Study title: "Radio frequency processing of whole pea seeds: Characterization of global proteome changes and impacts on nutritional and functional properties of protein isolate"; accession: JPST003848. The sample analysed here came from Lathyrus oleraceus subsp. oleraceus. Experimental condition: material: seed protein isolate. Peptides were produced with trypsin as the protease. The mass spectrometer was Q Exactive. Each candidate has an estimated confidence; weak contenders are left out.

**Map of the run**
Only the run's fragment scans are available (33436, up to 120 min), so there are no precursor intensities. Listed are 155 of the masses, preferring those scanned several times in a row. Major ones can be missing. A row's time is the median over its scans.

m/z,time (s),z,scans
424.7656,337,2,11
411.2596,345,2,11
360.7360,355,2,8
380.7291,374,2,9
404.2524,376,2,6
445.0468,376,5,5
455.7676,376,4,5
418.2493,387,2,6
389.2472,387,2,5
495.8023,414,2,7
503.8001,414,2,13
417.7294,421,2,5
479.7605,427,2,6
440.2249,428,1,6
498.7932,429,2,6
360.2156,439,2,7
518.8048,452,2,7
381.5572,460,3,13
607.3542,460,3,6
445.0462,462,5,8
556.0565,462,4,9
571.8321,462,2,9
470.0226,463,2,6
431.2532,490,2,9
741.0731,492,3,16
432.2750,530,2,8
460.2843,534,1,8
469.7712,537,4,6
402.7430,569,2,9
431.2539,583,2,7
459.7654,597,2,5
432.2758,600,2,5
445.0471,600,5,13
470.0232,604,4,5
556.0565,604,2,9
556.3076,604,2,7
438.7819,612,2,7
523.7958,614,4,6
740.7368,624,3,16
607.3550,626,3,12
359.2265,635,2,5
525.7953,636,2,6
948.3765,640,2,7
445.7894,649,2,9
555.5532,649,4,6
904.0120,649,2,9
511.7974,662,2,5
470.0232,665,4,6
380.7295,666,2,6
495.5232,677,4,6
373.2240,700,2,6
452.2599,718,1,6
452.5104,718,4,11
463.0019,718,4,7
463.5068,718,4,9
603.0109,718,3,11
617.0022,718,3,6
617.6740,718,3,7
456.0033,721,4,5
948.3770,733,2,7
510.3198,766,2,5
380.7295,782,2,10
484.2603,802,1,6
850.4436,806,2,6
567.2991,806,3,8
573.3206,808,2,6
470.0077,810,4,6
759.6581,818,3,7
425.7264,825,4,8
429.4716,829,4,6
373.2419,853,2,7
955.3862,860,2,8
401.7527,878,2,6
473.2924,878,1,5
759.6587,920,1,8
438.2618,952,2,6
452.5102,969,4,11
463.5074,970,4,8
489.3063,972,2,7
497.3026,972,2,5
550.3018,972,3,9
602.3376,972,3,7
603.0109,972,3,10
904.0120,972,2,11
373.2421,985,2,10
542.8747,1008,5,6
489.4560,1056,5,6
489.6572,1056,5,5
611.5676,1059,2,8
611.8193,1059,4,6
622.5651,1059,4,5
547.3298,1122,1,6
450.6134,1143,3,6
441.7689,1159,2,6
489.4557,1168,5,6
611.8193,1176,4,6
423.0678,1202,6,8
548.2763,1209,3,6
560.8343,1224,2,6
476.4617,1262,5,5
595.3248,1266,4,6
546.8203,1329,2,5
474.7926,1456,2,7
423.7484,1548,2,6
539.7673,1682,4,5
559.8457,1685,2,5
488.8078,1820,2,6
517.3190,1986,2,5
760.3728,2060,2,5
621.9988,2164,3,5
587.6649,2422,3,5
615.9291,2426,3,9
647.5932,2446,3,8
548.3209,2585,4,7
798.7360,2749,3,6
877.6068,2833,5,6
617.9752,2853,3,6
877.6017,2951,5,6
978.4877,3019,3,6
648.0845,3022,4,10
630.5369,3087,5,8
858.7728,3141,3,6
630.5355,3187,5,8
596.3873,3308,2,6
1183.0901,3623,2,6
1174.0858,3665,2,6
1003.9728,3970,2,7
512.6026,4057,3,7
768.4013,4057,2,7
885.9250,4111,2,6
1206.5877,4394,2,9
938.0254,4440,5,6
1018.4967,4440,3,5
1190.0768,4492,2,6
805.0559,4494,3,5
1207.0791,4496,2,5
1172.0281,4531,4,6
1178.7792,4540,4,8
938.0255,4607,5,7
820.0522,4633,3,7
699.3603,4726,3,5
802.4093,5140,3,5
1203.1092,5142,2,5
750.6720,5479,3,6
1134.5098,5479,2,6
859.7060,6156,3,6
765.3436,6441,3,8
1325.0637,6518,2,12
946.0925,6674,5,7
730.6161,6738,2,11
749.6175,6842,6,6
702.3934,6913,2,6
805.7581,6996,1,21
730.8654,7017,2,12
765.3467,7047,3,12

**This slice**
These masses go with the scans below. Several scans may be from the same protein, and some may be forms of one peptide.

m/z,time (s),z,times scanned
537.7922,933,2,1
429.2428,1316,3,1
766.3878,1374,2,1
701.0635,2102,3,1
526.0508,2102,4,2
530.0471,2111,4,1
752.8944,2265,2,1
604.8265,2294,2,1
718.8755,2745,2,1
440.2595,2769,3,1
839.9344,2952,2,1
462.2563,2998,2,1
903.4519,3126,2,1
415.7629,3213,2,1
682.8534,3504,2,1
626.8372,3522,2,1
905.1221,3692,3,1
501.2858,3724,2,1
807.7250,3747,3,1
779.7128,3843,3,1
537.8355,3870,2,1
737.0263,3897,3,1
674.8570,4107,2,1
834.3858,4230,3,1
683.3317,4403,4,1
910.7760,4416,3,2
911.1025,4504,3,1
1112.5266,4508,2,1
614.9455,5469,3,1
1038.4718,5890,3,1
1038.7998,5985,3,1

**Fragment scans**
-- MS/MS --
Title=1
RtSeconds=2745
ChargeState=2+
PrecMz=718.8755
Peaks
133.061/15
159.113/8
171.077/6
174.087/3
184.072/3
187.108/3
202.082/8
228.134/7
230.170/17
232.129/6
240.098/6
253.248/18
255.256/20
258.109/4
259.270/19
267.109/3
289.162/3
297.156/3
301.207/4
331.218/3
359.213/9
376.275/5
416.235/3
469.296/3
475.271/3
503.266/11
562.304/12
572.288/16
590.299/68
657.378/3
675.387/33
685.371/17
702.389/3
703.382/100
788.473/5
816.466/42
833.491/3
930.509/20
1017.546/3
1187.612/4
Ion assignments: y1 +N = 133.061, y2 +V = 232.129, b1 +[TMT6plex]-E = 359.213, b2 +G = 416.235, b3 +S = 503.266, b4 +S = 590.299, b5 +I = 703.382, b6 +I = 816.466, b7 +N = 930.509, b8 +S = 1017.546, b4-H2O = 572.288, b5-H2O = 685.371, b10-H2O = 1187.612, a1 = 331.218, a3 = 475.271, a4 = 562.304, a5 = 675.387, a6 = 788.473, SV-CO internal = 159.113, NS-CO internal = 174.087, NS-H2O internal = 184.072, SV internal = 187.108, NS internal = 202.082, IN internal = 228.134, intact tag = 230.170
Putative peptide: [TMT6plex]-EGSSIINSTSVN (firm, 99%)

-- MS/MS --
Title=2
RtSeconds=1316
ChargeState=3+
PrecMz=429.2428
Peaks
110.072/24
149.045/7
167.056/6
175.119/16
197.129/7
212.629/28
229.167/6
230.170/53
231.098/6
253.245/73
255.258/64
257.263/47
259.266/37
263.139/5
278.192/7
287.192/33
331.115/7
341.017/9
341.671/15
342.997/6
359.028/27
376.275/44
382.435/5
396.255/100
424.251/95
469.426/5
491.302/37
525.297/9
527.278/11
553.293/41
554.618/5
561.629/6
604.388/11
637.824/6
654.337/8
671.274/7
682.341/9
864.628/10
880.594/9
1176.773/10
Ion assignments: y1 +K[TMT6plex] = 376.275, y2 +D = 491.302, y3 +I = 604.388, b1 +[TMT6plex]-G = 287.192, b2 +H = 424.251, b2^2+ = 212.629, b3 +E = 553.293, b4 +E = 682.341, b4^2+ = 341.671, a2 = 396.255, a3 = 525.297, a4 = 654.337, imm. H = 110.072, intact tag = 230.170
Putative peptide: [TMT6plex]-GHEEIDK[TMT6plex] (firm, 99%)

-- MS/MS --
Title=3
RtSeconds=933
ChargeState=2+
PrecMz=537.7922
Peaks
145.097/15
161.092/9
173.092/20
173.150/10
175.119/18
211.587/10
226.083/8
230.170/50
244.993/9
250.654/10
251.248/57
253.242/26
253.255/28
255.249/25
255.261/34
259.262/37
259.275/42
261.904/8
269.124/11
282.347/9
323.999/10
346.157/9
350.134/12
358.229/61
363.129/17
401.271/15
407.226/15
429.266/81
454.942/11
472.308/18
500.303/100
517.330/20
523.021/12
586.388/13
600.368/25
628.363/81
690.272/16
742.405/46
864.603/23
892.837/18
Ion assignments: y2 +AA = 161.092, b1 +[TMT6plex]-Q = 358.229, b2 +A = 429.266, b3 +A = 500.303, b4 +Q = 628.363, b5 +N = 742.405, a2 = 401.271, a3 = 472.308, a4 = 600.368, intact tag = 230.170
Putative peptide: [TMT6plex]-QAAQNATAA (good, 85%)

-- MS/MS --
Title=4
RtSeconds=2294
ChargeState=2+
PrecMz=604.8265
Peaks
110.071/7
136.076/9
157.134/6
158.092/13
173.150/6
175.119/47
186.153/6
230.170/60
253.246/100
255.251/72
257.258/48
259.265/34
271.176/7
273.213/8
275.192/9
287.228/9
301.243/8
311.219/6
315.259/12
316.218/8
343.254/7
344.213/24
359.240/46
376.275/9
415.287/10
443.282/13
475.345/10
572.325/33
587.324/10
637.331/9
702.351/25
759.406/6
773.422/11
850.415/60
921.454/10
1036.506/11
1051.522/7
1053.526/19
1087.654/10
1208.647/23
Ion assignments: y1 +R = 175.119, y3 +AL = 359.240, y5 +YD = 637.331, b1 +[TMT6plex]-N = 344.213, b2 +V = 443.282, b3 +E = 572.325, b5 +YD = 850.415, b6 +A = 921.454, y1-NH3 = 158.092, y2-NH3 = 271.176, a1 = 316.218, a2 = 415.287, p = 1208.647, imm. Y = 136.076, intact tag = 230.170
Putative peptide: [TMT6plex]-NVEYDALR (firm, 99%)

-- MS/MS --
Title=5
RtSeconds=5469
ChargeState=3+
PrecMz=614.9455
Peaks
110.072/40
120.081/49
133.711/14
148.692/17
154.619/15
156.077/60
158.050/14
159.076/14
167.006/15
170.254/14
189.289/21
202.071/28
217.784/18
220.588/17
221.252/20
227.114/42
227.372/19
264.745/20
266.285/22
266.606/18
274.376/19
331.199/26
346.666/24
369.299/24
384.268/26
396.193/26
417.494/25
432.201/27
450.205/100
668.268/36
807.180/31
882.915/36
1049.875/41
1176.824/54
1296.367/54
Ion assignments: no assignments
Putative peptide: not identified

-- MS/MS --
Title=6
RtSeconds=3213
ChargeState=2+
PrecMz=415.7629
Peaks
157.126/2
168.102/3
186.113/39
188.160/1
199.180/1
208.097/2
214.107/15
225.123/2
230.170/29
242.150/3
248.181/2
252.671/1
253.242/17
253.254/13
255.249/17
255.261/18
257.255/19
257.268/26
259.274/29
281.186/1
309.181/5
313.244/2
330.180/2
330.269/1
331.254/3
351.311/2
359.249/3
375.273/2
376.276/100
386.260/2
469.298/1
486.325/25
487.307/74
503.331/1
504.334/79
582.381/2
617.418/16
Ion assignments: no assignments
Putative peptide: no peptide assigned

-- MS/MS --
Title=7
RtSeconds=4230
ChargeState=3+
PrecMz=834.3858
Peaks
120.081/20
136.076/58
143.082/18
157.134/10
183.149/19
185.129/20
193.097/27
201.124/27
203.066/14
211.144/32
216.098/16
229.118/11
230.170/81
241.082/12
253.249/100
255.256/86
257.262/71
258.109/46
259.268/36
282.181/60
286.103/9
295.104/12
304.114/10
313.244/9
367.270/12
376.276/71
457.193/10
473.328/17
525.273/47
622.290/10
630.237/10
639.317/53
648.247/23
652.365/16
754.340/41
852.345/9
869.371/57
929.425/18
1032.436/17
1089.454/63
Ion assignments: y1 +K[+229.1629] = 376.276, y2 +C[+45.9877] = 525.273, y3 +N = 639.317, y4 +D = 754.340, y5 +D = 869.371, y6 +Y = 1032.436, y7 +G = 1089.454, b3 +TSD = 304.114, b6 +SQE = 648.247, b9 +PLA = 929.425, y3-NH3 = 622.290, y5-NH3 = 852.345, b3-H2O = 286.103, b6-H2O = 630.237, AAD internal = 258.109, PLA internal = 282.181, imm. Y = 136.076, intact tag = 230.170
Putative peptide: TSDSQEPLAIAADIGYDDNC[+45.9877]K[+229.1629] (good, 90%)

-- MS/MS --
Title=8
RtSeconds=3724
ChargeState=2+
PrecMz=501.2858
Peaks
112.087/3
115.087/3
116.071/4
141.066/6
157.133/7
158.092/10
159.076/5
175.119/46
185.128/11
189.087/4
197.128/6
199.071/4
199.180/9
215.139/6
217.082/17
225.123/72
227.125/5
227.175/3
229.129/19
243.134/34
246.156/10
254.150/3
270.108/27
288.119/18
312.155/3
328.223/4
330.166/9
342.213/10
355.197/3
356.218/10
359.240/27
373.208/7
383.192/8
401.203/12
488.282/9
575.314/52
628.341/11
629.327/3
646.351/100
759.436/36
Ion assignments: y1 +R = 175.119, y2 +A = 246.156, y3 +I = 359.240, y4 +E = 488.282, y5 +S = 575.314, y6 +A = 646.351, y7 +L = 759.436, b2 +[Acetyl]-SL = 243.134, b3 +L = 356.218, y1-NH3 = 158.092, y2-NH3 = 229.129, y3-NH3 = 342.213, y6-H2O = 628.341, y6-NH3 = 629.327, b2-H2O = 225.123, a2 = 215.139, a3 = 328.223, AS-H2O internal = 141.066, LA-CO internal = 157.133, AS internal = 159.076, LA internal = 185.128, SE-CO internal = 189.087, SE-H2O internal = 199.071, LL-CO internal = 199.180, SE internal = 217.082, LL internal = 227.175, ASE-H2O internal = 270.108, ASE internal = 288.119, SEI-H2O internal = 312.155, SEI internal = 330.166, LASE internal = 401.203, imm. R-NH3 = 112.087
Putative peptide: [Acetyl]-SLLASEIAR (firm, 99%)

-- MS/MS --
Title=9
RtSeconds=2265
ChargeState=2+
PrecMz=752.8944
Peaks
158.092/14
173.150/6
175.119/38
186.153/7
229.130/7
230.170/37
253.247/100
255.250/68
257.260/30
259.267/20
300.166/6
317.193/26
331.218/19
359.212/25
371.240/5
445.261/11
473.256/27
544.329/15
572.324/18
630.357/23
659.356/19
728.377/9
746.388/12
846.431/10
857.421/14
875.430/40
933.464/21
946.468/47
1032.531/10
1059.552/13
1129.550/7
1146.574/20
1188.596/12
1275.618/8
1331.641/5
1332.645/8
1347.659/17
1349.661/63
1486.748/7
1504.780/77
Ion assignments: y1 +R = 175.119, y3 +AA = 317.193, y6 +ALE = 630.357, y8 +SE = 846.431, y9 +S = 933.464, y10 +V = 1032.531, y11 +N = 1146.574, b1 +[TMT6plex]-E = 359.212, b2 +N = 473.256, b3 +V = 572.324, b4 +S = 659.356, b5 +S = 746.388, b6 +E = 875.430, b7 +A = 946.468, b8 +L = 1059.552, b9 +E = 1188.596, y1-NH3 = 158.092, y2-NH3 = 229.130, y3-NH3 = 300.166, y11-NH3 = 1129.550, b5-H2O = 728.377, b6-H2O = 857.421, a1 = 331.218, a2 = 445.261, a3 = 544.329, p = 1504.780, intact tag = 230.170
Putative peptide: [TMT6plex]-ENVSSEALEAAR (firm, 99%)

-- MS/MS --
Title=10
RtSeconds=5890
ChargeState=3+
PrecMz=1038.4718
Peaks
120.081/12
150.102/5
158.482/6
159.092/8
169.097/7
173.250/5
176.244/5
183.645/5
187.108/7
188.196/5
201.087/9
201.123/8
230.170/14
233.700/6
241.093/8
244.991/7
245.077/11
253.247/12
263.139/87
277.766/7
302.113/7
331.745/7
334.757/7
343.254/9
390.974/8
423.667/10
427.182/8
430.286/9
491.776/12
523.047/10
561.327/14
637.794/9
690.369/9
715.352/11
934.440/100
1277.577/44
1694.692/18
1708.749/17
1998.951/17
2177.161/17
Ion assignments: y2 +PF = 263.139, b1 +[TMT6plex]-L = 343.254, b2 +S = 430.286, b3 +M = 561.327, b4 +E = 690.369, b6 +ED = 934.440, b9 +VED = 1277.577, AP internal = 169.097, VS internal = 187.108, AE internal = 201.087, SL internal = 201.123, ED internal = 245.077, WD internal = 302.113, imm. F = 120.081, imm. W = 159.092, intact tag = 230.170
Putative peptide: [TMT6plex]-LSMEEDVEDVSNGSAEVWDESLEAPF (good, 90%)

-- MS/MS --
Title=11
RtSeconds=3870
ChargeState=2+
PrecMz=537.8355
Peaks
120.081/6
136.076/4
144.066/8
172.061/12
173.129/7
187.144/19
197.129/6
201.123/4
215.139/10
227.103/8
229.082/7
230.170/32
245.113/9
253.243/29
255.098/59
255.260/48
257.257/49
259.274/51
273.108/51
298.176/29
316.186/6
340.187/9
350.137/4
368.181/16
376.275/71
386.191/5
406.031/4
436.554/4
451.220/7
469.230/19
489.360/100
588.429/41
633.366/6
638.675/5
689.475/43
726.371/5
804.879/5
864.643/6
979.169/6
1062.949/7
Ion assignments: y1 +K[TMT6plex] = 376.275, y2 +L = 489.360, y4 +LS = 689.475, b3 +[Acetyl]-ITE = 386.191, b3-H2O = 368.181, intact tag = 230.170
Putative peptide: [Acetyl]-ITELSLK[TMT6plex] (tentative, 45%)

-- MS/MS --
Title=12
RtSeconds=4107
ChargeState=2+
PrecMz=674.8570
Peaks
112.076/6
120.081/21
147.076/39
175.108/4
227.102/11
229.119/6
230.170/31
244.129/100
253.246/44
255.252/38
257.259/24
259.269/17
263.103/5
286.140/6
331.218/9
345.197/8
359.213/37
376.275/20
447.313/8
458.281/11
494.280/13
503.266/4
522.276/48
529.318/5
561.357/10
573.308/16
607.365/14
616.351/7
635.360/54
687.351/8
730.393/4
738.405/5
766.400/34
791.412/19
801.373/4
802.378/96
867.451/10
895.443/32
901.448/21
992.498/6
Ion assignments: y1 +Q = 147.076, y2 +P = 244.129, b1 +[TMT6plex]-E = 359.213, b2 +Y = 522.276, b3 +L = 635.360, b4 +M = 766.400, b5 +E = 895.443, b6 +P = 992.498, y2-NH3 = 227.102, a1 = 331.218, a2 = 494.280, a3 = 607.365, a4 = 738.405, a5 = 867.451, intact tag = 230.170
Putative peptide: [TMT6plex]-EYLMEPLPQ (firm, 99%)

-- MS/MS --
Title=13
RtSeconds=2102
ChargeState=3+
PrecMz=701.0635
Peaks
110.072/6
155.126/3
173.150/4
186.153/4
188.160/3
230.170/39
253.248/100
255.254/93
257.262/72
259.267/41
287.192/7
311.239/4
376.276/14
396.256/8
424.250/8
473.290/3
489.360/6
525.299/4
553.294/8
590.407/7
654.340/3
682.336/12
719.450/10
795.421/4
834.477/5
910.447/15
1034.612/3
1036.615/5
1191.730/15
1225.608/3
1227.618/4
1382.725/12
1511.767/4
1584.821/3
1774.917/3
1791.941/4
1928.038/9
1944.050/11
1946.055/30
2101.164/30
Compared with scan 2, the neutral mass is about 815.46 Da heavier. Shared peaks include that scan's b1, b2, b3, b4 and y1.
Ion assignments: y1 +K[TMT6plex] = 376.276, y2 +L = 489.360, y3 +T = 590.407, y4 +E = 719.450, y5 +D = 834.477, y6 +K[TMT6plex] = 1191.730, b1 +[TMT6plex]-G = 287.192, b2 +H = 424.250, b3 +E = 553.294, b4 +E = 682.336, b5 +I = 795.421, b6 +D = 910.447, b8 +K[TMT6plex]D = 1382.725, b9 +E = 1511.767, a2 = 396.256, a3 = 525.299, a4 = 654.340, p = 2101.164, imm. H = 110.072, intact tag = 230.170
Putative peptide: [TMT6plex]-GHEEIDK[TMT6plex]DETLK[TMT6plex] (firm, 99%)

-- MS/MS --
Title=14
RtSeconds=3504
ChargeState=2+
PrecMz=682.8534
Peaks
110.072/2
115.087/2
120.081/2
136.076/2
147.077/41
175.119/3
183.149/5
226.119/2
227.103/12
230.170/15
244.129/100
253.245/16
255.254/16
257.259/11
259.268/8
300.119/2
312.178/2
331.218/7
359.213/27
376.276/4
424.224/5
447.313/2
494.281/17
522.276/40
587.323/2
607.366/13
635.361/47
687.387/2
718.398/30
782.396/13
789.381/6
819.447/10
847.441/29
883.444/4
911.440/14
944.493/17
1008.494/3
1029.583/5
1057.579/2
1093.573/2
Against scan 12, the neutral mass is about 15.99 Da heavier. The peaks in common include scan 12's b1, b2, b3, y1 and y2. Shifted by that mass: scan 12's b4 to 782.396, b5 to 911.440, b6 to 1008.494.
Ion assignments: y1 +Q = 147.077, y2 +P = 244.129, b1 +[TMT6plex]-E = 359.213, b2 +Y = 522.276, b3 +L = 635.361, b4 +M[Oxidation] = 782.396, b5 +E = 911.440, b6 +P = 1008.494, y2-H2O = 226.119, y2-NH3 = 227.103, b4-CH4SO = 718.398, b5-CH4SO = 847.441, b6-CH4SO = 944.493, b7-CH4SO = 1057.579, a1 = 331.218, a2 = 494.281, a3 = 607.366, a5 = 883.444, imm. Y = 136.076, intact tag = 230.170
Putative peptide: [TMT6plex]-EYLM[Oxidation]EPLPQ (firm, 99%)

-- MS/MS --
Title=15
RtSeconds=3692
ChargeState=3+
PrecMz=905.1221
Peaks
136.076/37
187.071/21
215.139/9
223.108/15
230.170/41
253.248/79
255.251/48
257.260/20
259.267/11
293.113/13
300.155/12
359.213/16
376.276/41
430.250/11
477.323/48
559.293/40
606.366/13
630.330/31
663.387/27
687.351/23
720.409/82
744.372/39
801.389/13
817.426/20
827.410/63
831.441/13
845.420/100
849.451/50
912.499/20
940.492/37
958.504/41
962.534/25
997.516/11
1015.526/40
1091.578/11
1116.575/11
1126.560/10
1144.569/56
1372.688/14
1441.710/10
Ion assignments: y1 +K[TMT6plex] = 376.276, y2 +T = 477.323, y3 +E = 606.366, y4 +G = 663.387, y5 +G = 720.409, y6 +E = 849.451, y7 +I = 962.534, y8 +E = 1091.578, b1 +[TMT6plex]-E = 359.213, b2 +A = 430.250, b3 +E = 559.293, b4 +A = 630.330, b5 +G = 687.351, b6 +G = 744.372, b7 +T = 845.420, b8 +L = 958.504, b9 +G = 1015.526, b10 +E = 1144.569, b12 +LD = 1372.688, y6-H2O = 831.441, b7-H2O = 827.410, b8-H2O = 940.492, b9-H2O = 997.516, b10-H2O = 1126.560, b13-H2O = 1441.710, a7 = 817.426, a10 = 1116.575, GE internal = 187.071, TL internal = 215.139, YE internal = 293.113, LGE internal = 300.155, imm. Y = 136.076, intact tag = 230.170
Putative peptide: [TMT6plex]-EAEAGGTLGELDSYEIEGGETK[TMT6plex] (firm, 99%)

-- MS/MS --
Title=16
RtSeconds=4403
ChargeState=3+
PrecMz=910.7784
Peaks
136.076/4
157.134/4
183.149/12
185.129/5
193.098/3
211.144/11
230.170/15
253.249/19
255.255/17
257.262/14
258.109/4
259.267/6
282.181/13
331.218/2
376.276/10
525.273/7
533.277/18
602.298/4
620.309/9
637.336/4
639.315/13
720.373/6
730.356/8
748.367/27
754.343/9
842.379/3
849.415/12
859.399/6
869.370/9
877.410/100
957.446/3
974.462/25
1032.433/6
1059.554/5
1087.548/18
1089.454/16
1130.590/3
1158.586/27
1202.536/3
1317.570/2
Relative to scan 7, this peptide measures about 229.18 Da heavier. Shared peaks include that scan's y1, y2, y3, y4, y5, y6 and y7. Shifted by that mass: scan 7's b6 to 877.410, b9 to 1158.586.
Ion assignments: y1 +K[+229.1629] = 376.276, y2 +C[+45.9877] = 525.273, y3 +N = 639.315, y4 +D = 754.343, y5 +D = 869.370, y6 +Y = 1032.433, y7 +G = 1089.454, y8 +I = 1202.536, y9 +D = 1317.570, b1 +[+229.1629]-T = 331.218, b3 +SD = 533.277, b4 +S = 620.309, b5 +Q = 748.367, b6 +E = 877.410, b7 +P = 974.462, b8 +L = 1087.548, b9 +A = 1158.586, b4-H2O = 602.298, b5-H2O = 730.356, b6-H2O = 859.399, a5 = 720.373, a6 = 849.415, a8 = 1059.554, a9 = 1130.590, LA-CO internal = 157.134, PL-CO internal = 183.149, LA internal = 185.129, PL internal = 211.144, QE internal = 258.109, PLA internal = 282.181, imm. Y = 136.076, intact tag = 230.170
Putative peptide: [+229.1629]-TSDSQEPLAIAADIGYDDNC[+45.9877]K[+229.1629] (good, 90%)

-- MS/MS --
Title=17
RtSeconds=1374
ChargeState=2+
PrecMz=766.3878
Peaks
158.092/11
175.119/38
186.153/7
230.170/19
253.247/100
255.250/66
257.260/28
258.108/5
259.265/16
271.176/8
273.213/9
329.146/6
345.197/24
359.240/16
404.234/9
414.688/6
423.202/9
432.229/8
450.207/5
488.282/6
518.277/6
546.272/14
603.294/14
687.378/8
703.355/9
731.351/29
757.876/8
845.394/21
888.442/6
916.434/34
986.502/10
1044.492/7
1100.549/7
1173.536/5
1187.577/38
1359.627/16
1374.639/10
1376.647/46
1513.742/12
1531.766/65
Ion assignments: y1 +R = 175.119, y3 +AL = 359.240, y4 +E = 488.282, y6 +AQ = 687.378, y9 +GQN = 986.502, y10 +N = 1100.549, y11 +S = 1187.577, b1 +[TMT6plex]-D = 345.197, b2 +S = 432.229, b3 +N = 546.272, b4 +G = 603.294, b5 +Q = 731.351, b6 +N = 845.394, b7 +A = 916.434, b8 +Q = 1044.492, b9 +E = 1173.536, y1-NH3 = 158.092, y2-NH3 = 271.176, a2 = 404.234, a3 = 518.277, a5 = 703.355, a7 = 888.442, p-NH3^2+ = 757.876, p = 1531.766, QE internal = 258.108, AQE internal = 329.146, intact tag = 230.170
Putative peptide: [TMT6plex]-DSNGQNAQEALR (firm, 99%)

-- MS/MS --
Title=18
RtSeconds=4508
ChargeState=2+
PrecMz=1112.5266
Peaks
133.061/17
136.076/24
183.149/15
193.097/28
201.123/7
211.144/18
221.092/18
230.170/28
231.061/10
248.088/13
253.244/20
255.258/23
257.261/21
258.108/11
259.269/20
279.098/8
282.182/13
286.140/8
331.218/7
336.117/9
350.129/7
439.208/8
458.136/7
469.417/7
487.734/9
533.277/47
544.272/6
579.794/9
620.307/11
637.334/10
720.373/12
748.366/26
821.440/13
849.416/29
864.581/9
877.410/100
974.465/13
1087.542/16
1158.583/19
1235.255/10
Compared with scan 16, the neutral mass is about 506.27 Da lighter. Shared peaks include scan 16's b1, b3, b4, b5, b6, b7, b8 and b9.
Ion assignments: y1 +N = 133.061, y2 +D = 248.088, b1 +[TMT6plex]-T = 331.218, b3 +SD = 533.277, b4 +S = 620.307, b5 +Q = 748.366, b6 +E = 877.410, b7 +P = 974.465, b8 +L = 1087.542, b9 +A = 1158.583, y2-NH3 = 231.061, a5 = 720.373, a6 = 849.416, PL-CO internal = 183.149, GY-CO internal = 193.097, PL internal = 211.144, GY internal = 221.092, QE internal = 258.108, YD internal = 279.098, PLA internal = 282.182, DIG internal = 286.140, GYD internal = 336.117, imm. Y = 136.076, intact tag = 230.170
Putative peptide: [TMT6plex]-TSDSQEPLAIAADIGYDDN (firm, 99%)

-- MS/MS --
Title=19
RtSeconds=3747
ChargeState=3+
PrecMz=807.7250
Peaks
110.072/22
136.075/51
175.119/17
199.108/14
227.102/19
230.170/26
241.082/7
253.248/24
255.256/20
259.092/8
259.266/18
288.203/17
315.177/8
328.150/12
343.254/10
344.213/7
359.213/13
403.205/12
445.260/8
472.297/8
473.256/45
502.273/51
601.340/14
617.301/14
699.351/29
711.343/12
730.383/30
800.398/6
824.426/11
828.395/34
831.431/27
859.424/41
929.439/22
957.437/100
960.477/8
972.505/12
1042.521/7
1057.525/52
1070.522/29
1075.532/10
Ion assignments: y1 +R = 175.119, y5 = 403.205, y6 +V = 502.273, y7 +D = 617.301, y8 +I = 730.383, y9 +T = 831.431, y10 +E = 960.477, y11 +P = 1057.525, b1 +[TMT6plex]-N = 344.213, b2 +E = 473.256, b4 +PE = 699.351, b5 +E = 828.395, b6 +E = 957.437, b7 +I = 1070.522, a2 = 445.260, a5 = 800.398, a6 = 929.439, a7 = 1042.521, EP-CO internal = 199.108, EP internal = 227.102, EE-H2O internal = 241.082, EE internal = 259.092, PET internal = 328.150, imm. Y = 136.075, intact tag = 230.170
Putative peptide: [TMT6plex]-NEPEEEIYMPETIDVGGGGR (good, 90%)

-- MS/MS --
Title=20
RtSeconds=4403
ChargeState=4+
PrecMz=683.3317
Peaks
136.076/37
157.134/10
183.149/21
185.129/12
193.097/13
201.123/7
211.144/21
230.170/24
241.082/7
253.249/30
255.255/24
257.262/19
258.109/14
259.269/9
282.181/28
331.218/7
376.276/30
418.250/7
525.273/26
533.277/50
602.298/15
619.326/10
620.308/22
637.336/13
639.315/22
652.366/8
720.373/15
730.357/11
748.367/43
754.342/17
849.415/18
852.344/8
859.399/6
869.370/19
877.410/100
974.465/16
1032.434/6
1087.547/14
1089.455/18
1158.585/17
Same neutral mass as scan 16, in a different charge state and at about the same time. The peaks in common include that scan's b9, y1, y2, y3, y4, y5, y6 and y7.
Ion assignments: y1 +K[+229.1629] = 376.276, y2 +C[+45.9877] = 525.273, y3 +N = 639.315, y4 +D = 754.342, y5 +D = 869.370, y6 +Y = 1032.434, y7 +G = 1089.455, b1 +[+229.1629]-T = 331.218, b2 +S = 418.250, b3 +D = 533.277, b4 +S = 620.308, b5 +Q = 748.367, b6 +E = 877.410, b7 +P = 974.465, b8 +L = 1087.547, b9 +A = 1158.585, y5-NH3 = 852.344, b4-H2O = 602.298, b5-H2O = 730.357, b6-H2O = 859.399, a5 = 720.373, a6 = 849.415, LA-CO internal = 157.134, PL-CO internal = 183.149, LA internal = 185.129, PL internal = 211.144, QE internal = 258.109, PLA internal = 282.181, imm. Y = 136.076, intact tag = 230.170
Putative peptide: [+229.1629]-TSDSQEPLAIAADIGYDDNC[+45.9877]K[+229.1629] (good, 90%)

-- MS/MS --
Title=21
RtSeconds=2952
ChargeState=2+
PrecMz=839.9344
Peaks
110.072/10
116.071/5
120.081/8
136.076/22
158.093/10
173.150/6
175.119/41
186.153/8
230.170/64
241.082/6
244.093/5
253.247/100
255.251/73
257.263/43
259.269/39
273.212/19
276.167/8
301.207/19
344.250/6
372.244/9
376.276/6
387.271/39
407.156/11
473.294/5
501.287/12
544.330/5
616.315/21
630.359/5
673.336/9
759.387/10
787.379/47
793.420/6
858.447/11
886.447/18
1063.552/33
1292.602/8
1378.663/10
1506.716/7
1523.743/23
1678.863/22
Ion assignments: y1 +R = 175.119, y3 +LV = 387.271, y5 +QD = 630.359, y6 +Y = 793.420, y9 +GNV = 1063.552, y12 +AED = 1378.663, b1 +[TMT6plex]-A = 301.207, b2 +A = 372.244, b3 +E = 501.287, b4 +D = 616.315, b5 +G = 673.336, b6 +N = 787.379, b7 +V = 886.447, b10 +YQD = 1292.602, y1-NH3 = 158.093, a1 = 273.212, a2 = 344.250, a3 = 473.294, a6 = 759.387, a7 = 858.447, p = 1678.863, QD internal = 244.093, YQD internal = 407.156, imm. Y = 136.076, intact tag = 230.170
Putative peptide: [TMT6plex]-AAEDGNVYQDLVR (firm, 99%)

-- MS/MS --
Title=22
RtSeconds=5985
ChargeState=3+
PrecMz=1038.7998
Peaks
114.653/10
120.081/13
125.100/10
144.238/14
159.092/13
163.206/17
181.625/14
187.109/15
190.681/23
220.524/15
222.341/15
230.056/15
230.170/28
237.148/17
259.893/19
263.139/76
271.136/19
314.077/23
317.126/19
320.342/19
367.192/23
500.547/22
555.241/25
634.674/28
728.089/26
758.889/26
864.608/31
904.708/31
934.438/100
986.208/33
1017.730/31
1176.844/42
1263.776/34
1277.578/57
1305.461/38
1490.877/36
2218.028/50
Against scan 10, this peptide measures about 0.98 Da heavier. The peaks in common include scan 10's b6, b9 and y2.
Ion assignments: y2 +PF = 263.139, b6 = 934.438, b9 +VED = 1277.578, imm. F = 120.081, imm. W = 159.092, intact tag = 230.170
Putative peptide: [TMT6plex]-LSMEEDVEDVSN[Deamidated]GSAEVWDESLEAPF (tentative, 60%)

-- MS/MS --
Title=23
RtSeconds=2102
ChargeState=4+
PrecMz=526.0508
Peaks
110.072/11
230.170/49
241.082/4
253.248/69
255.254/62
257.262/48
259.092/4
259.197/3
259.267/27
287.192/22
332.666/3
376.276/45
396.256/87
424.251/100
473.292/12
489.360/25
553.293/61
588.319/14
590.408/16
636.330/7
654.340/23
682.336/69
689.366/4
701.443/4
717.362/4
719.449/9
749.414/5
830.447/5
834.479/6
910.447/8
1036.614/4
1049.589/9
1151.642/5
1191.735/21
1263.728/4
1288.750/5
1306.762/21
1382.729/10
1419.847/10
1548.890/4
The same neutral mass as scan 13, at another charge and at about the same time. Recurring here: that scan's b6, b8, y1, y2, y3, y4, y5 and y6.
Ion assignments: y1 +K[TMT6plex] = 376.276, y2 +L = 489.360, y3 +T = 590.408, y4 +E = 719.449, y5 +D = 834.479, y6 +K[TMT6plex] = 1191.735, y7 +D = 1306.762, y8 +I = 1419.847, y9 +E = 1548.890, b1 +[TMT6plex]-G = 287.192, b2 +H = 424.251, b3 +E = 553.293, b4 +E = 682.336, b6 +ID = 910.447, b8 +K[TMT6plex]D = 1382.729, y4-H2O = 701.443, y7-H2O = 1288.750, b4-H2O^2+ = 332.666, a1 = 259.197, a2 = 396.256, a4 = 654.340, EE-H2O internal = 241.082, EE internal = 259.092, DK[TMT6plex] internal = 473.292, DK[TMT6plex]D internal = 588.319, DK[TMT6plex]DE internal = 717.362, imm. H = 110.072, intact tag = 230.170
Putative peptide: [TMT6plex]-GHEEIDK[TMT6plex]DETLK[TMT6plex] (firm, 99%)

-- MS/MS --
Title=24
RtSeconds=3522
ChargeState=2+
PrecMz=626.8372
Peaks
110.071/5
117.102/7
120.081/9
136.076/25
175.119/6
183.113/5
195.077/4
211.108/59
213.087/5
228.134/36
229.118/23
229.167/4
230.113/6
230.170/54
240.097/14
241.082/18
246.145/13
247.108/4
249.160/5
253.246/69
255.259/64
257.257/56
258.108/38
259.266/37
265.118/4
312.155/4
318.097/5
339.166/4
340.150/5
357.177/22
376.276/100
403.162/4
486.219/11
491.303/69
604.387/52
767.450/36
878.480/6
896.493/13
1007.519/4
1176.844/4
Ion assignments: y1 +K[TMT6plex] = 376.276, y2 +D = 491.303, y3 +L = 604.387, y4 +Y = 767.450, y5 +E = 896.493, b2 +[Acetyl]-SV = 229.118, b3 +Q = 357.177, b4 +E = 486.219, y5-H2O = 878.480, y6-NH3 = 1007.519, b2-H2O = 211.108, b3-H2O = 339.166, b3-NH3 = 340.150, VQ internal = 228.134, QE-CO internal = 230.113, QE-H2O internal = 240.097, QE internal = 258.108, imm. Y = 136.076, intact tag = 230.170
Putative peptide: [Acetyl]-SVQEYLDK[TMT6plex] (firm, 99%)

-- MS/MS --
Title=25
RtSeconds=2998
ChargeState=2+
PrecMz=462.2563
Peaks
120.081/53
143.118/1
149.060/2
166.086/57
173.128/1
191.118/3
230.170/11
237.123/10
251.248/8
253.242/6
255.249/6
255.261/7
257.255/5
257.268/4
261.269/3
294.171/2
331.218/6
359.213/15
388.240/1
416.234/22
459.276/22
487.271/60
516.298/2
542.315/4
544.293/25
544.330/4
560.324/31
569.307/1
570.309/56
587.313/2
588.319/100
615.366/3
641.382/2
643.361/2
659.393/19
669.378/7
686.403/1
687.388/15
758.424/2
Ion assignments: y1 +F = 166.086, y2 +A = 237.123, b1 +[TMT6plex]-E = 359.213, b2 +G = 416.234, b3 +A = 487.271, b4 +T = 588.319, b5 +V = 687.388, b6 +A = 758.424, b4-H2O = 570.309, b5-H2O = 669.378, a1 = 331.218, a2 = 388.240, a3 = 459.276, a4 = 560.324, a5 = 659.393, imm. F = 120.081, intact tag = 230.170
Putative peptide: [TMT6plex]-EGATVAF (firm, 99%)

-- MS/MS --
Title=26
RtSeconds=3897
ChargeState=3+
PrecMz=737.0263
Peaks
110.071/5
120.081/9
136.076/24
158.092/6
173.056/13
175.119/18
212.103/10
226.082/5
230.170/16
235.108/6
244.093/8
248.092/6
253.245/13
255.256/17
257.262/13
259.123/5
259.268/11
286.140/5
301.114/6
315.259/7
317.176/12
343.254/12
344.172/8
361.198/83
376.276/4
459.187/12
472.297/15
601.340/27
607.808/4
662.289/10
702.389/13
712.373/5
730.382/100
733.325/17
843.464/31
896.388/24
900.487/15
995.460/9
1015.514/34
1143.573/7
Ion assignments: y1 +R = 175.119, y2 +W = 361.198, y5 +GED = 662.289, y6 +A = 733.325, y7 +Y = 896.388, y8 +V = 995.460, b1 +[TMT6plex]-I = 343.254, b2 +E = 472.297, b3 +E = 601.340, b4 +E = 730.382, b5 +L = 843.464, b6 +G = 900.487, b7 +D = 1015.514, b8 +Q = 1143.573, y1-NH3 = 158.092, y2-NH3 = 344.172, b4-H2O = 712.373, a1 = 315.259, a4 = 702.389, GD internal = 173.056, YA internal = 235.108, DQ internal = 244.093, LGD internal = 286.140, GDQ internal = 301.114, imm. Y = 136.076, intact tag = 230.170
Putative peptide: [TMT6plex]-IEEELGDQAVYAGEDWR (firm, 99%)

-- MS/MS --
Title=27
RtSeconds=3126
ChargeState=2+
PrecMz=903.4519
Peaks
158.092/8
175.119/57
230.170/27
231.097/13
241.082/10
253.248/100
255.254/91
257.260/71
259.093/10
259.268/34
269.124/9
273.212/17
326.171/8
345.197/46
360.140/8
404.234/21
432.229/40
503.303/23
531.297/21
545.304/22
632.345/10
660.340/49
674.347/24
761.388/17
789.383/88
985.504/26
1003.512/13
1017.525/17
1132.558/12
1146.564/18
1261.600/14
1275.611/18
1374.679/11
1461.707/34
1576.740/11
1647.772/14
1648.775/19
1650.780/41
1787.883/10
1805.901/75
Ion assignments: y1 +R = 175.119, y4 +QLE = 545.304, y5 +E = 674.347, y8 +ITE = 1017.525, y9 +E = 1146.564, y10 +E = 1275.611, y11 +V = 1374.679, y12 +S = 1461.707, b1 +[TMT6plex]-D = 345.197, b2 +S = 432.229, b3 +V = 531.297, b4 +E = 660.340, b5 +E = 789.383, b7 +IT = 1003.512, b8 +E = 1132.558, b9 +E = 1261.600, y1-NH3 = 158.092, b7-H2O = 985.504, a2 = 404.234, a3 = 503.303, a4 = 632.345, a5 = 761.388, p = 1805.901, TE internal = 231.097, EE-H2O internal = 241.082, EE internal = 259.093, TEE internal = 360.140, intact tag = 230.170
Putative peptide: [TMT6plex]-DSVEEITEEQLER (firm, 99%)

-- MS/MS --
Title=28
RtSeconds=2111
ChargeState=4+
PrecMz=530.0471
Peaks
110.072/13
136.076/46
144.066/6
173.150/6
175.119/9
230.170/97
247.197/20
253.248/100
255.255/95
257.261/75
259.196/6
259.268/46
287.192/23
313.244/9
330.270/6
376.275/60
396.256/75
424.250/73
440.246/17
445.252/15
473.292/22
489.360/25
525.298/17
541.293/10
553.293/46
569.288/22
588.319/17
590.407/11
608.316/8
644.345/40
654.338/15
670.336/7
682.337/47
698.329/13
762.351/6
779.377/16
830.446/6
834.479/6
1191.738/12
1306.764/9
Against scan 23, this peptide measures about 15.99 Da heavier. The peaks in common include that scan's b1, y1, y2, y3, y5, y6 and y7. Moved by the same mass: that scan's b2 to 440.246, b3 to 569.288, b4 to 698.329.
Ion assignments: y1 +K[TMT6plex] = 376.275, y2 +L = 489.360, y3 +T = 590.407, y5 +DE = 834.479, y6 +K[TMT6plex] = 1191.738, y7 +D = 1306.764, b1 +[TMT6plex]-G = 287.192, b2 +H[Oxidation] = 440.246, b3 +E = 569.288, b4 +E = 698.329, a1 = 259.196, a3 = 541.293, a4 = 670.336, imm. H = 110.072, intact tag = 230.170
Putative peptide: [TMT6plex]-GH[Oxidation]EEIDK[TMT6plex]DETLK[TMT6plex] (fair, 70%)

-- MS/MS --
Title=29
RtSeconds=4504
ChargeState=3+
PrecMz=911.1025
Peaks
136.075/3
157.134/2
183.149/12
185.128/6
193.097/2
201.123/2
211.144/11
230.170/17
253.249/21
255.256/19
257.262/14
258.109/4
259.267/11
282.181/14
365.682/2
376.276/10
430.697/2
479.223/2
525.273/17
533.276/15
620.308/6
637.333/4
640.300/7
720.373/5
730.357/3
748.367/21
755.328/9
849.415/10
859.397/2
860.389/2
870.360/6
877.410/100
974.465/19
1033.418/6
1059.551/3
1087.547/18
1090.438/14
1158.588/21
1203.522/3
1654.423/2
Relative to scan 16, the neutral mass is about 0.97 Da heavier. Shared peaks include scan 16's b4, b5, b6, b7, b8, b9, y1 and y2. Shifted by that mass: that scan's y3 to 640.300, y4 to 755.328, y5 to 870.360, y6 to 1033.418, y7 to 1090.438.
Ion assignments: y1 +K[+229.1629] = 376.276, y2 +C[+45.9877] = 525.273, y3 +N[+0.9840] = 640.300, y4 +D = 755.328, y5 +D = 870.360, y6 +Y = 1033.418, y7 +G = 1090.438, y8 +I = 1203.522, b3 +[+229.1629]-TSD = 533.276, b4 +S = 620.308, b5 +Q = 748.367, b6 +E = 877.410, b7 +P = 974.465, b8 +L = 1087.547, b9 +A = 1158.588, b5-H2O = 730.357, b6-H2O = 859.397, b6-NH3 = 860.389, a5 = 720.373, a6 = 849.415, a8 = 1059.551, LA-CO internal = 157.134, PL-CO internal = 183.149, LA internal = 185.128, PL internal = 211.144, QE internal = 258.109, PLA internal = 282.181, imm. Y = 136.075, intact tag = 230.170
Putative peptide: [+229.1629]-TSDSQEPLAIAADIGYDDN[+0.9840]C[+45.9877]K[+229.1629] (good, 90%)

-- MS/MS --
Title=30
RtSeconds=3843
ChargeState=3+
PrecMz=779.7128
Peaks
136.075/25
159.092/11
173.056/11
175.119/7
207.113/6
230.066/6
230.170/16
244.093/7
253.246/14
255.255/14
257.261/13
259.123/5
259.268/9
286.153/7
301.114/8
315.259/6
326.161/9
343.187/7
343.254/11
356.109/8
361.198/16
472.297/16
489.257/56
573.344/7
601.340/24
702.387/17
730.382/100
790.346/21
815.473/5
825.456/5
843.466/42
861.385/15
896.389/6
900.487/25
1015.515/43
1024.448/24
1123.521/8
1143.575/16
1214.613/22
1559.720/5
Relative to scan 26, this peptide measures about 128.06 Da heavier. Recurring here: that scan's b1, b2, b3, b4, b5, b6, b7 and b8. Moved by the same mass: that scan's y2 to 489.257 (y3 here), y5 to 790.346 (y6 here), y6 to 861.385 (y7 here), y7 to 1024.448 (y8 here), y8 to 1123.521 (y9 here).
Ion assignments: y3 +WRQ = 489.257, y6 +GED = 790.346, y7 +A = 861.385, y8 +Y = 1024.448, y9 +V = 1123.521, b1 +[TMT6plex]-I = 343.254, b2 +E = 472.297, b3 +E = 601.340, b4 +E = 730.382, b5 +L = 843.466, b6 +G = 900.487, b7 +D = 1015.515, b8 +Q = 1143.575, b9 +A = 1214.613, y2-NH3 = 286.153, b5-H2O = 825.456, a1 = 315.259, a3 = 573.344, a4 = 702.387, a5 = 815.473, GD internal = 173.056, DQ internal = 244.093, GDQ internal = 301.114, WR internal = 343.187, imm. Y = 136.075, imm. W = 159.092, intact tag = 230.170
Putative peptide: [TMT6plex]-IEEELGDQAVYAGEDWRQ (firm, 99%)

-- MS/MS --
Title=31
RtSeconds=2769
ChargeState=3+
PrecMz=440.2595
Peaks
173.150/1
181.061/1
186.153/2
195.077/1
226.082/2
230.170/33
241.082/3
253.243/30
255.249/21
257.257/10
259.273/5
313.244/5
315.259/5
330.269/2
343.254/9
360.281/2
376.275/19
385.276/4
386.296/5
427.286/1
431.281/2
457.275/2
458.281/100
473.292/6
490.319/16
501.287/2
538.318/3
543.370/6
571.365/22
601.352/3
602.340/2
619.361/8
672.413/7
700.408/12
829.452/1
Ion assignments: y1 +K[TMT6plex] = 376.275, y2 +N = 490.319, y3 +E = 619.361, b1 +[TMT6plex]-L = 343.254, b2 +D = 458.281, b3 +L = 571.365, b4 +E = 700.408, b5 +E = 829.452, y2-NH3 = 473.292, y3-H2O = 601.352, y3-NH3 = 602.340, a1 = 315.259, a3 = 543.370, a4 = 672.413, intact tag = 230.170
Putative peptide: [TMT6plex]-LDLEENK[TMT6plex] (firm, 99%)

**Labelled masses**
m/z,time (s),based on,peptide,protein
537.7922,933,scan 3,[TMT6plex]-QAAQNATAA,a variant or close relative of 40S ribosomal protein S4 (A0A9D5BD25)
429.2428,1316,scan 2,[TMT6plex]-GHEEIDK[TMT6plex],NADPH-dependent aldehyde reductase 1 (A0A9D4X4R2)
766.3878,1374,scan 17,[TMT6plex]-DSNGQNAQEALR,60S ribosomal protein L10 (A0A9D5B626)
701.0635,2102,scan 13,[TMT6plex]-GHEEIDK[TMT6plex]DETLK[TMT6plex],NADPH-dependent aldehyde reductase 1 (A0A9D4X4R2)
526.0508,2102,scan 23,[TMT6plex]-GHEEIDK[TMT6plex]DETLK[TMT6plex],NADPH-dependent aldehyde reductase 1 (A0A9D4X4R2)
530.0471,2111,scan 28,[TMT6plex]-GH[Oxidation]EEIDK[TMT6plex]DETLK[TMT6plex] (uncertain),"NADPH-dependent aldehyde reductase 1 (A0A9D4X4R2), if the peptide is right"
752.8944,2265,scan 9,[TMT6plex]-ENVSSEALEAAR,60S ribosomal protein L10 (A0A9D5B626)
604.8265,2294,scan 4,[TMT6plex]-NVEYDALR,"ATP synthase subunit gamma, mitochondrial (A0A9D4X9X4)"
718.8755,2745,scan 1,[TMT6plex]-EGSSIINSTSVN,NADPH-dependent aldehyde reductase 1 (A0A9D4X4R2)
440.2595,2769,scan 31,[TMT6plex]-LDLEENK[TMT6plex],40S ribosomal protein S4 (A0A9D5BD25)
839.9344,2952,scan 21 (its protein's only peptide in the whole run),[TMT6plex]-AAEDGNVYQDLVR,Clathrin heavy chain (A0A9D5AJ93) (rests on one peptide)
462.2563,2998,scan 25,[TMT6plex]-EGATVAF,NADPH-dependent aldehyde reductase 1 (A0A9D4X4R2)
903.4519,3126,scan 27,[TMT6plex]-DSVEEITEEQLER,NADPH-dependent aldehyde reductase 1 (A0A9D4X4R2)
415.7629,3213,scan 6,unknown,-
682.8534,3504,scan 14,[TMT6plex]-EYLM[Oxidation]EPLPQ,NADPH-dependent aldehyde reductase 1 (A0A9D4X4R2)
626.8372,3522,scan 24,[Acetyl]-SVQEYLDK[TMT6plex],phosphopyruvate hydratase (A0A9D4Y9L9)
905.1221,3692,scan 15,[TMT6plex]-EAEAGGTLGELDSYEIEGGETK[TMT6plex],"ATP synthase subunit gamma, mitochondrial (A0A9D4X9X4)"
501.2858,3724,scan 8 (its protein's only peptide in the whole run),[Acetyl]-SLLASEIAR,DUF985 domain-containing protein (A0A9D4X603) (rests on one peptide)
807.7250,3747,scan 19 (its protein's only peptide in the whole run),[TMT6plex]-NEPEEEIYMPETIDVGGGGR,Ras-related protein Rab7 (A0A9D4X5A9) (rests on one peptide)
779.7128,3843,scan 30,[TMT6plex]-IEEELGDQAVYAGEDWRQ,phosphopyruvate hydratase (A0A9D4Y9L9)
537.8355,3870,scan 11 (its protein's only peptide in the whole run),[Acetyl]-ITELSLK[TMT6plex] (only a guess),"RRM domain-containing protein (A0A9D4WFM5), if the peptide is right (rests on one peptide)"
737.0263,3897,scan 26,[TMT6plex]-IEEELGDQAVYAGEDWR,phosphopyruvate hydratase (A0A9D4Y9L9)
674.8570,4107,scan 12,[TMT6plex]-EYLMEPLPQ,NADPH-dependent aldehyde reductase 1 (A0A9D4X4R2)
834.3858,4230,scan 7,TSDSQEPLAIAADIGYDDNC[+45.9877]K[+229.1629],NADPH-dependent aldehyde reductase 1 (A0A9D4X4R2)
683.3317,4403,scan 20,[+229.1629]-TSDSQEPLAIAADIGYDDNC[+45.9877]K[+229.1629],NADPH-dependent aldehyde reductase 1 (A0A9D4X4R2)
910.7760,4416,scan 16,[+229.1629]-TSDSQEPLAIAADIGYDDNC[+45.9877]K[+229.1629],NADPH-dependent aldehyde reductase 1 (A0A9D4X4R2)
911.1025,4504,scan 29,[+229.1629]-TSDSQEPLAIAADIGYDDN[+0.9840]C[+45.9877]K[+229.1629],NADPH-dependent aldehyde reductase 1 (A0A9D4X4R2)
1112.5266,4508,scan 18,[TMT6plex]-TSDSQEPLAIAADIGYDDN,NADPH-dependent aldehyde reductase 1 (A0A9D4X4R2)
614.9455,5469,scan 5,unknown,-
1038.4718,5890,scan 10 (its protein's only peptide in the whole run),[TMT6plex]-LSMEEDVEDVSNGSAEVWDESLEAPF,EF-hand domain-containing protein (A0A9D4XMM2) (rests on one peptide)
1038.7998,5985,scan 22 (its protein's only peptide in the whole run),[TMT6plex]-LSMEEDVEDVSN[Deamidated]GSAEVWDESLEAPF (uncertain),"EF-hand domain-containing protein (A0A9D4XMM2), if the peptide is right (rests on one peptide)"

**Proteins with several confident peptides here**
- Scans 1, 2, 7, 12, 13, 14, 16, 18, 20, 23, 25, 27 and 29: 8 peptides of NADPH-dependent aldehyde reductase 1 (KIW84_040221, A0A9D4X4R2). These scans cover residues 20-28, 65-71, 76-87, 94-114, 141-153 and 175-186 of its 293 residues. Scan 28 may belong here too.
- Scans 3 and 31: 2 peptides of 40S ribosomal protein S4 (KIW84_024780, A0A9D5BD25) or of its close relatives.
- Scans 4 and 15: 2 peptides of ATP synthase subunit gamma, mitochondrial (KIW84_040333, A0A9D4X9X4). These scans cover residues 193-200 and 228-249 of its 326 residues.
- Scans 9 and 17: 2 peptides of 60S ribosomal protein L10 (KIW84_021974, A0A9D5B626). These scans cover residues 147-158 and 231-242 of its 311 residues.
- Scans 24, 26 and 30: 3 peptides of phosphopyruvate hydratase (KIW84_020109, A0A9D4Y9L9). These scans cover residues 2-9 and 456-473 of its 473 residues.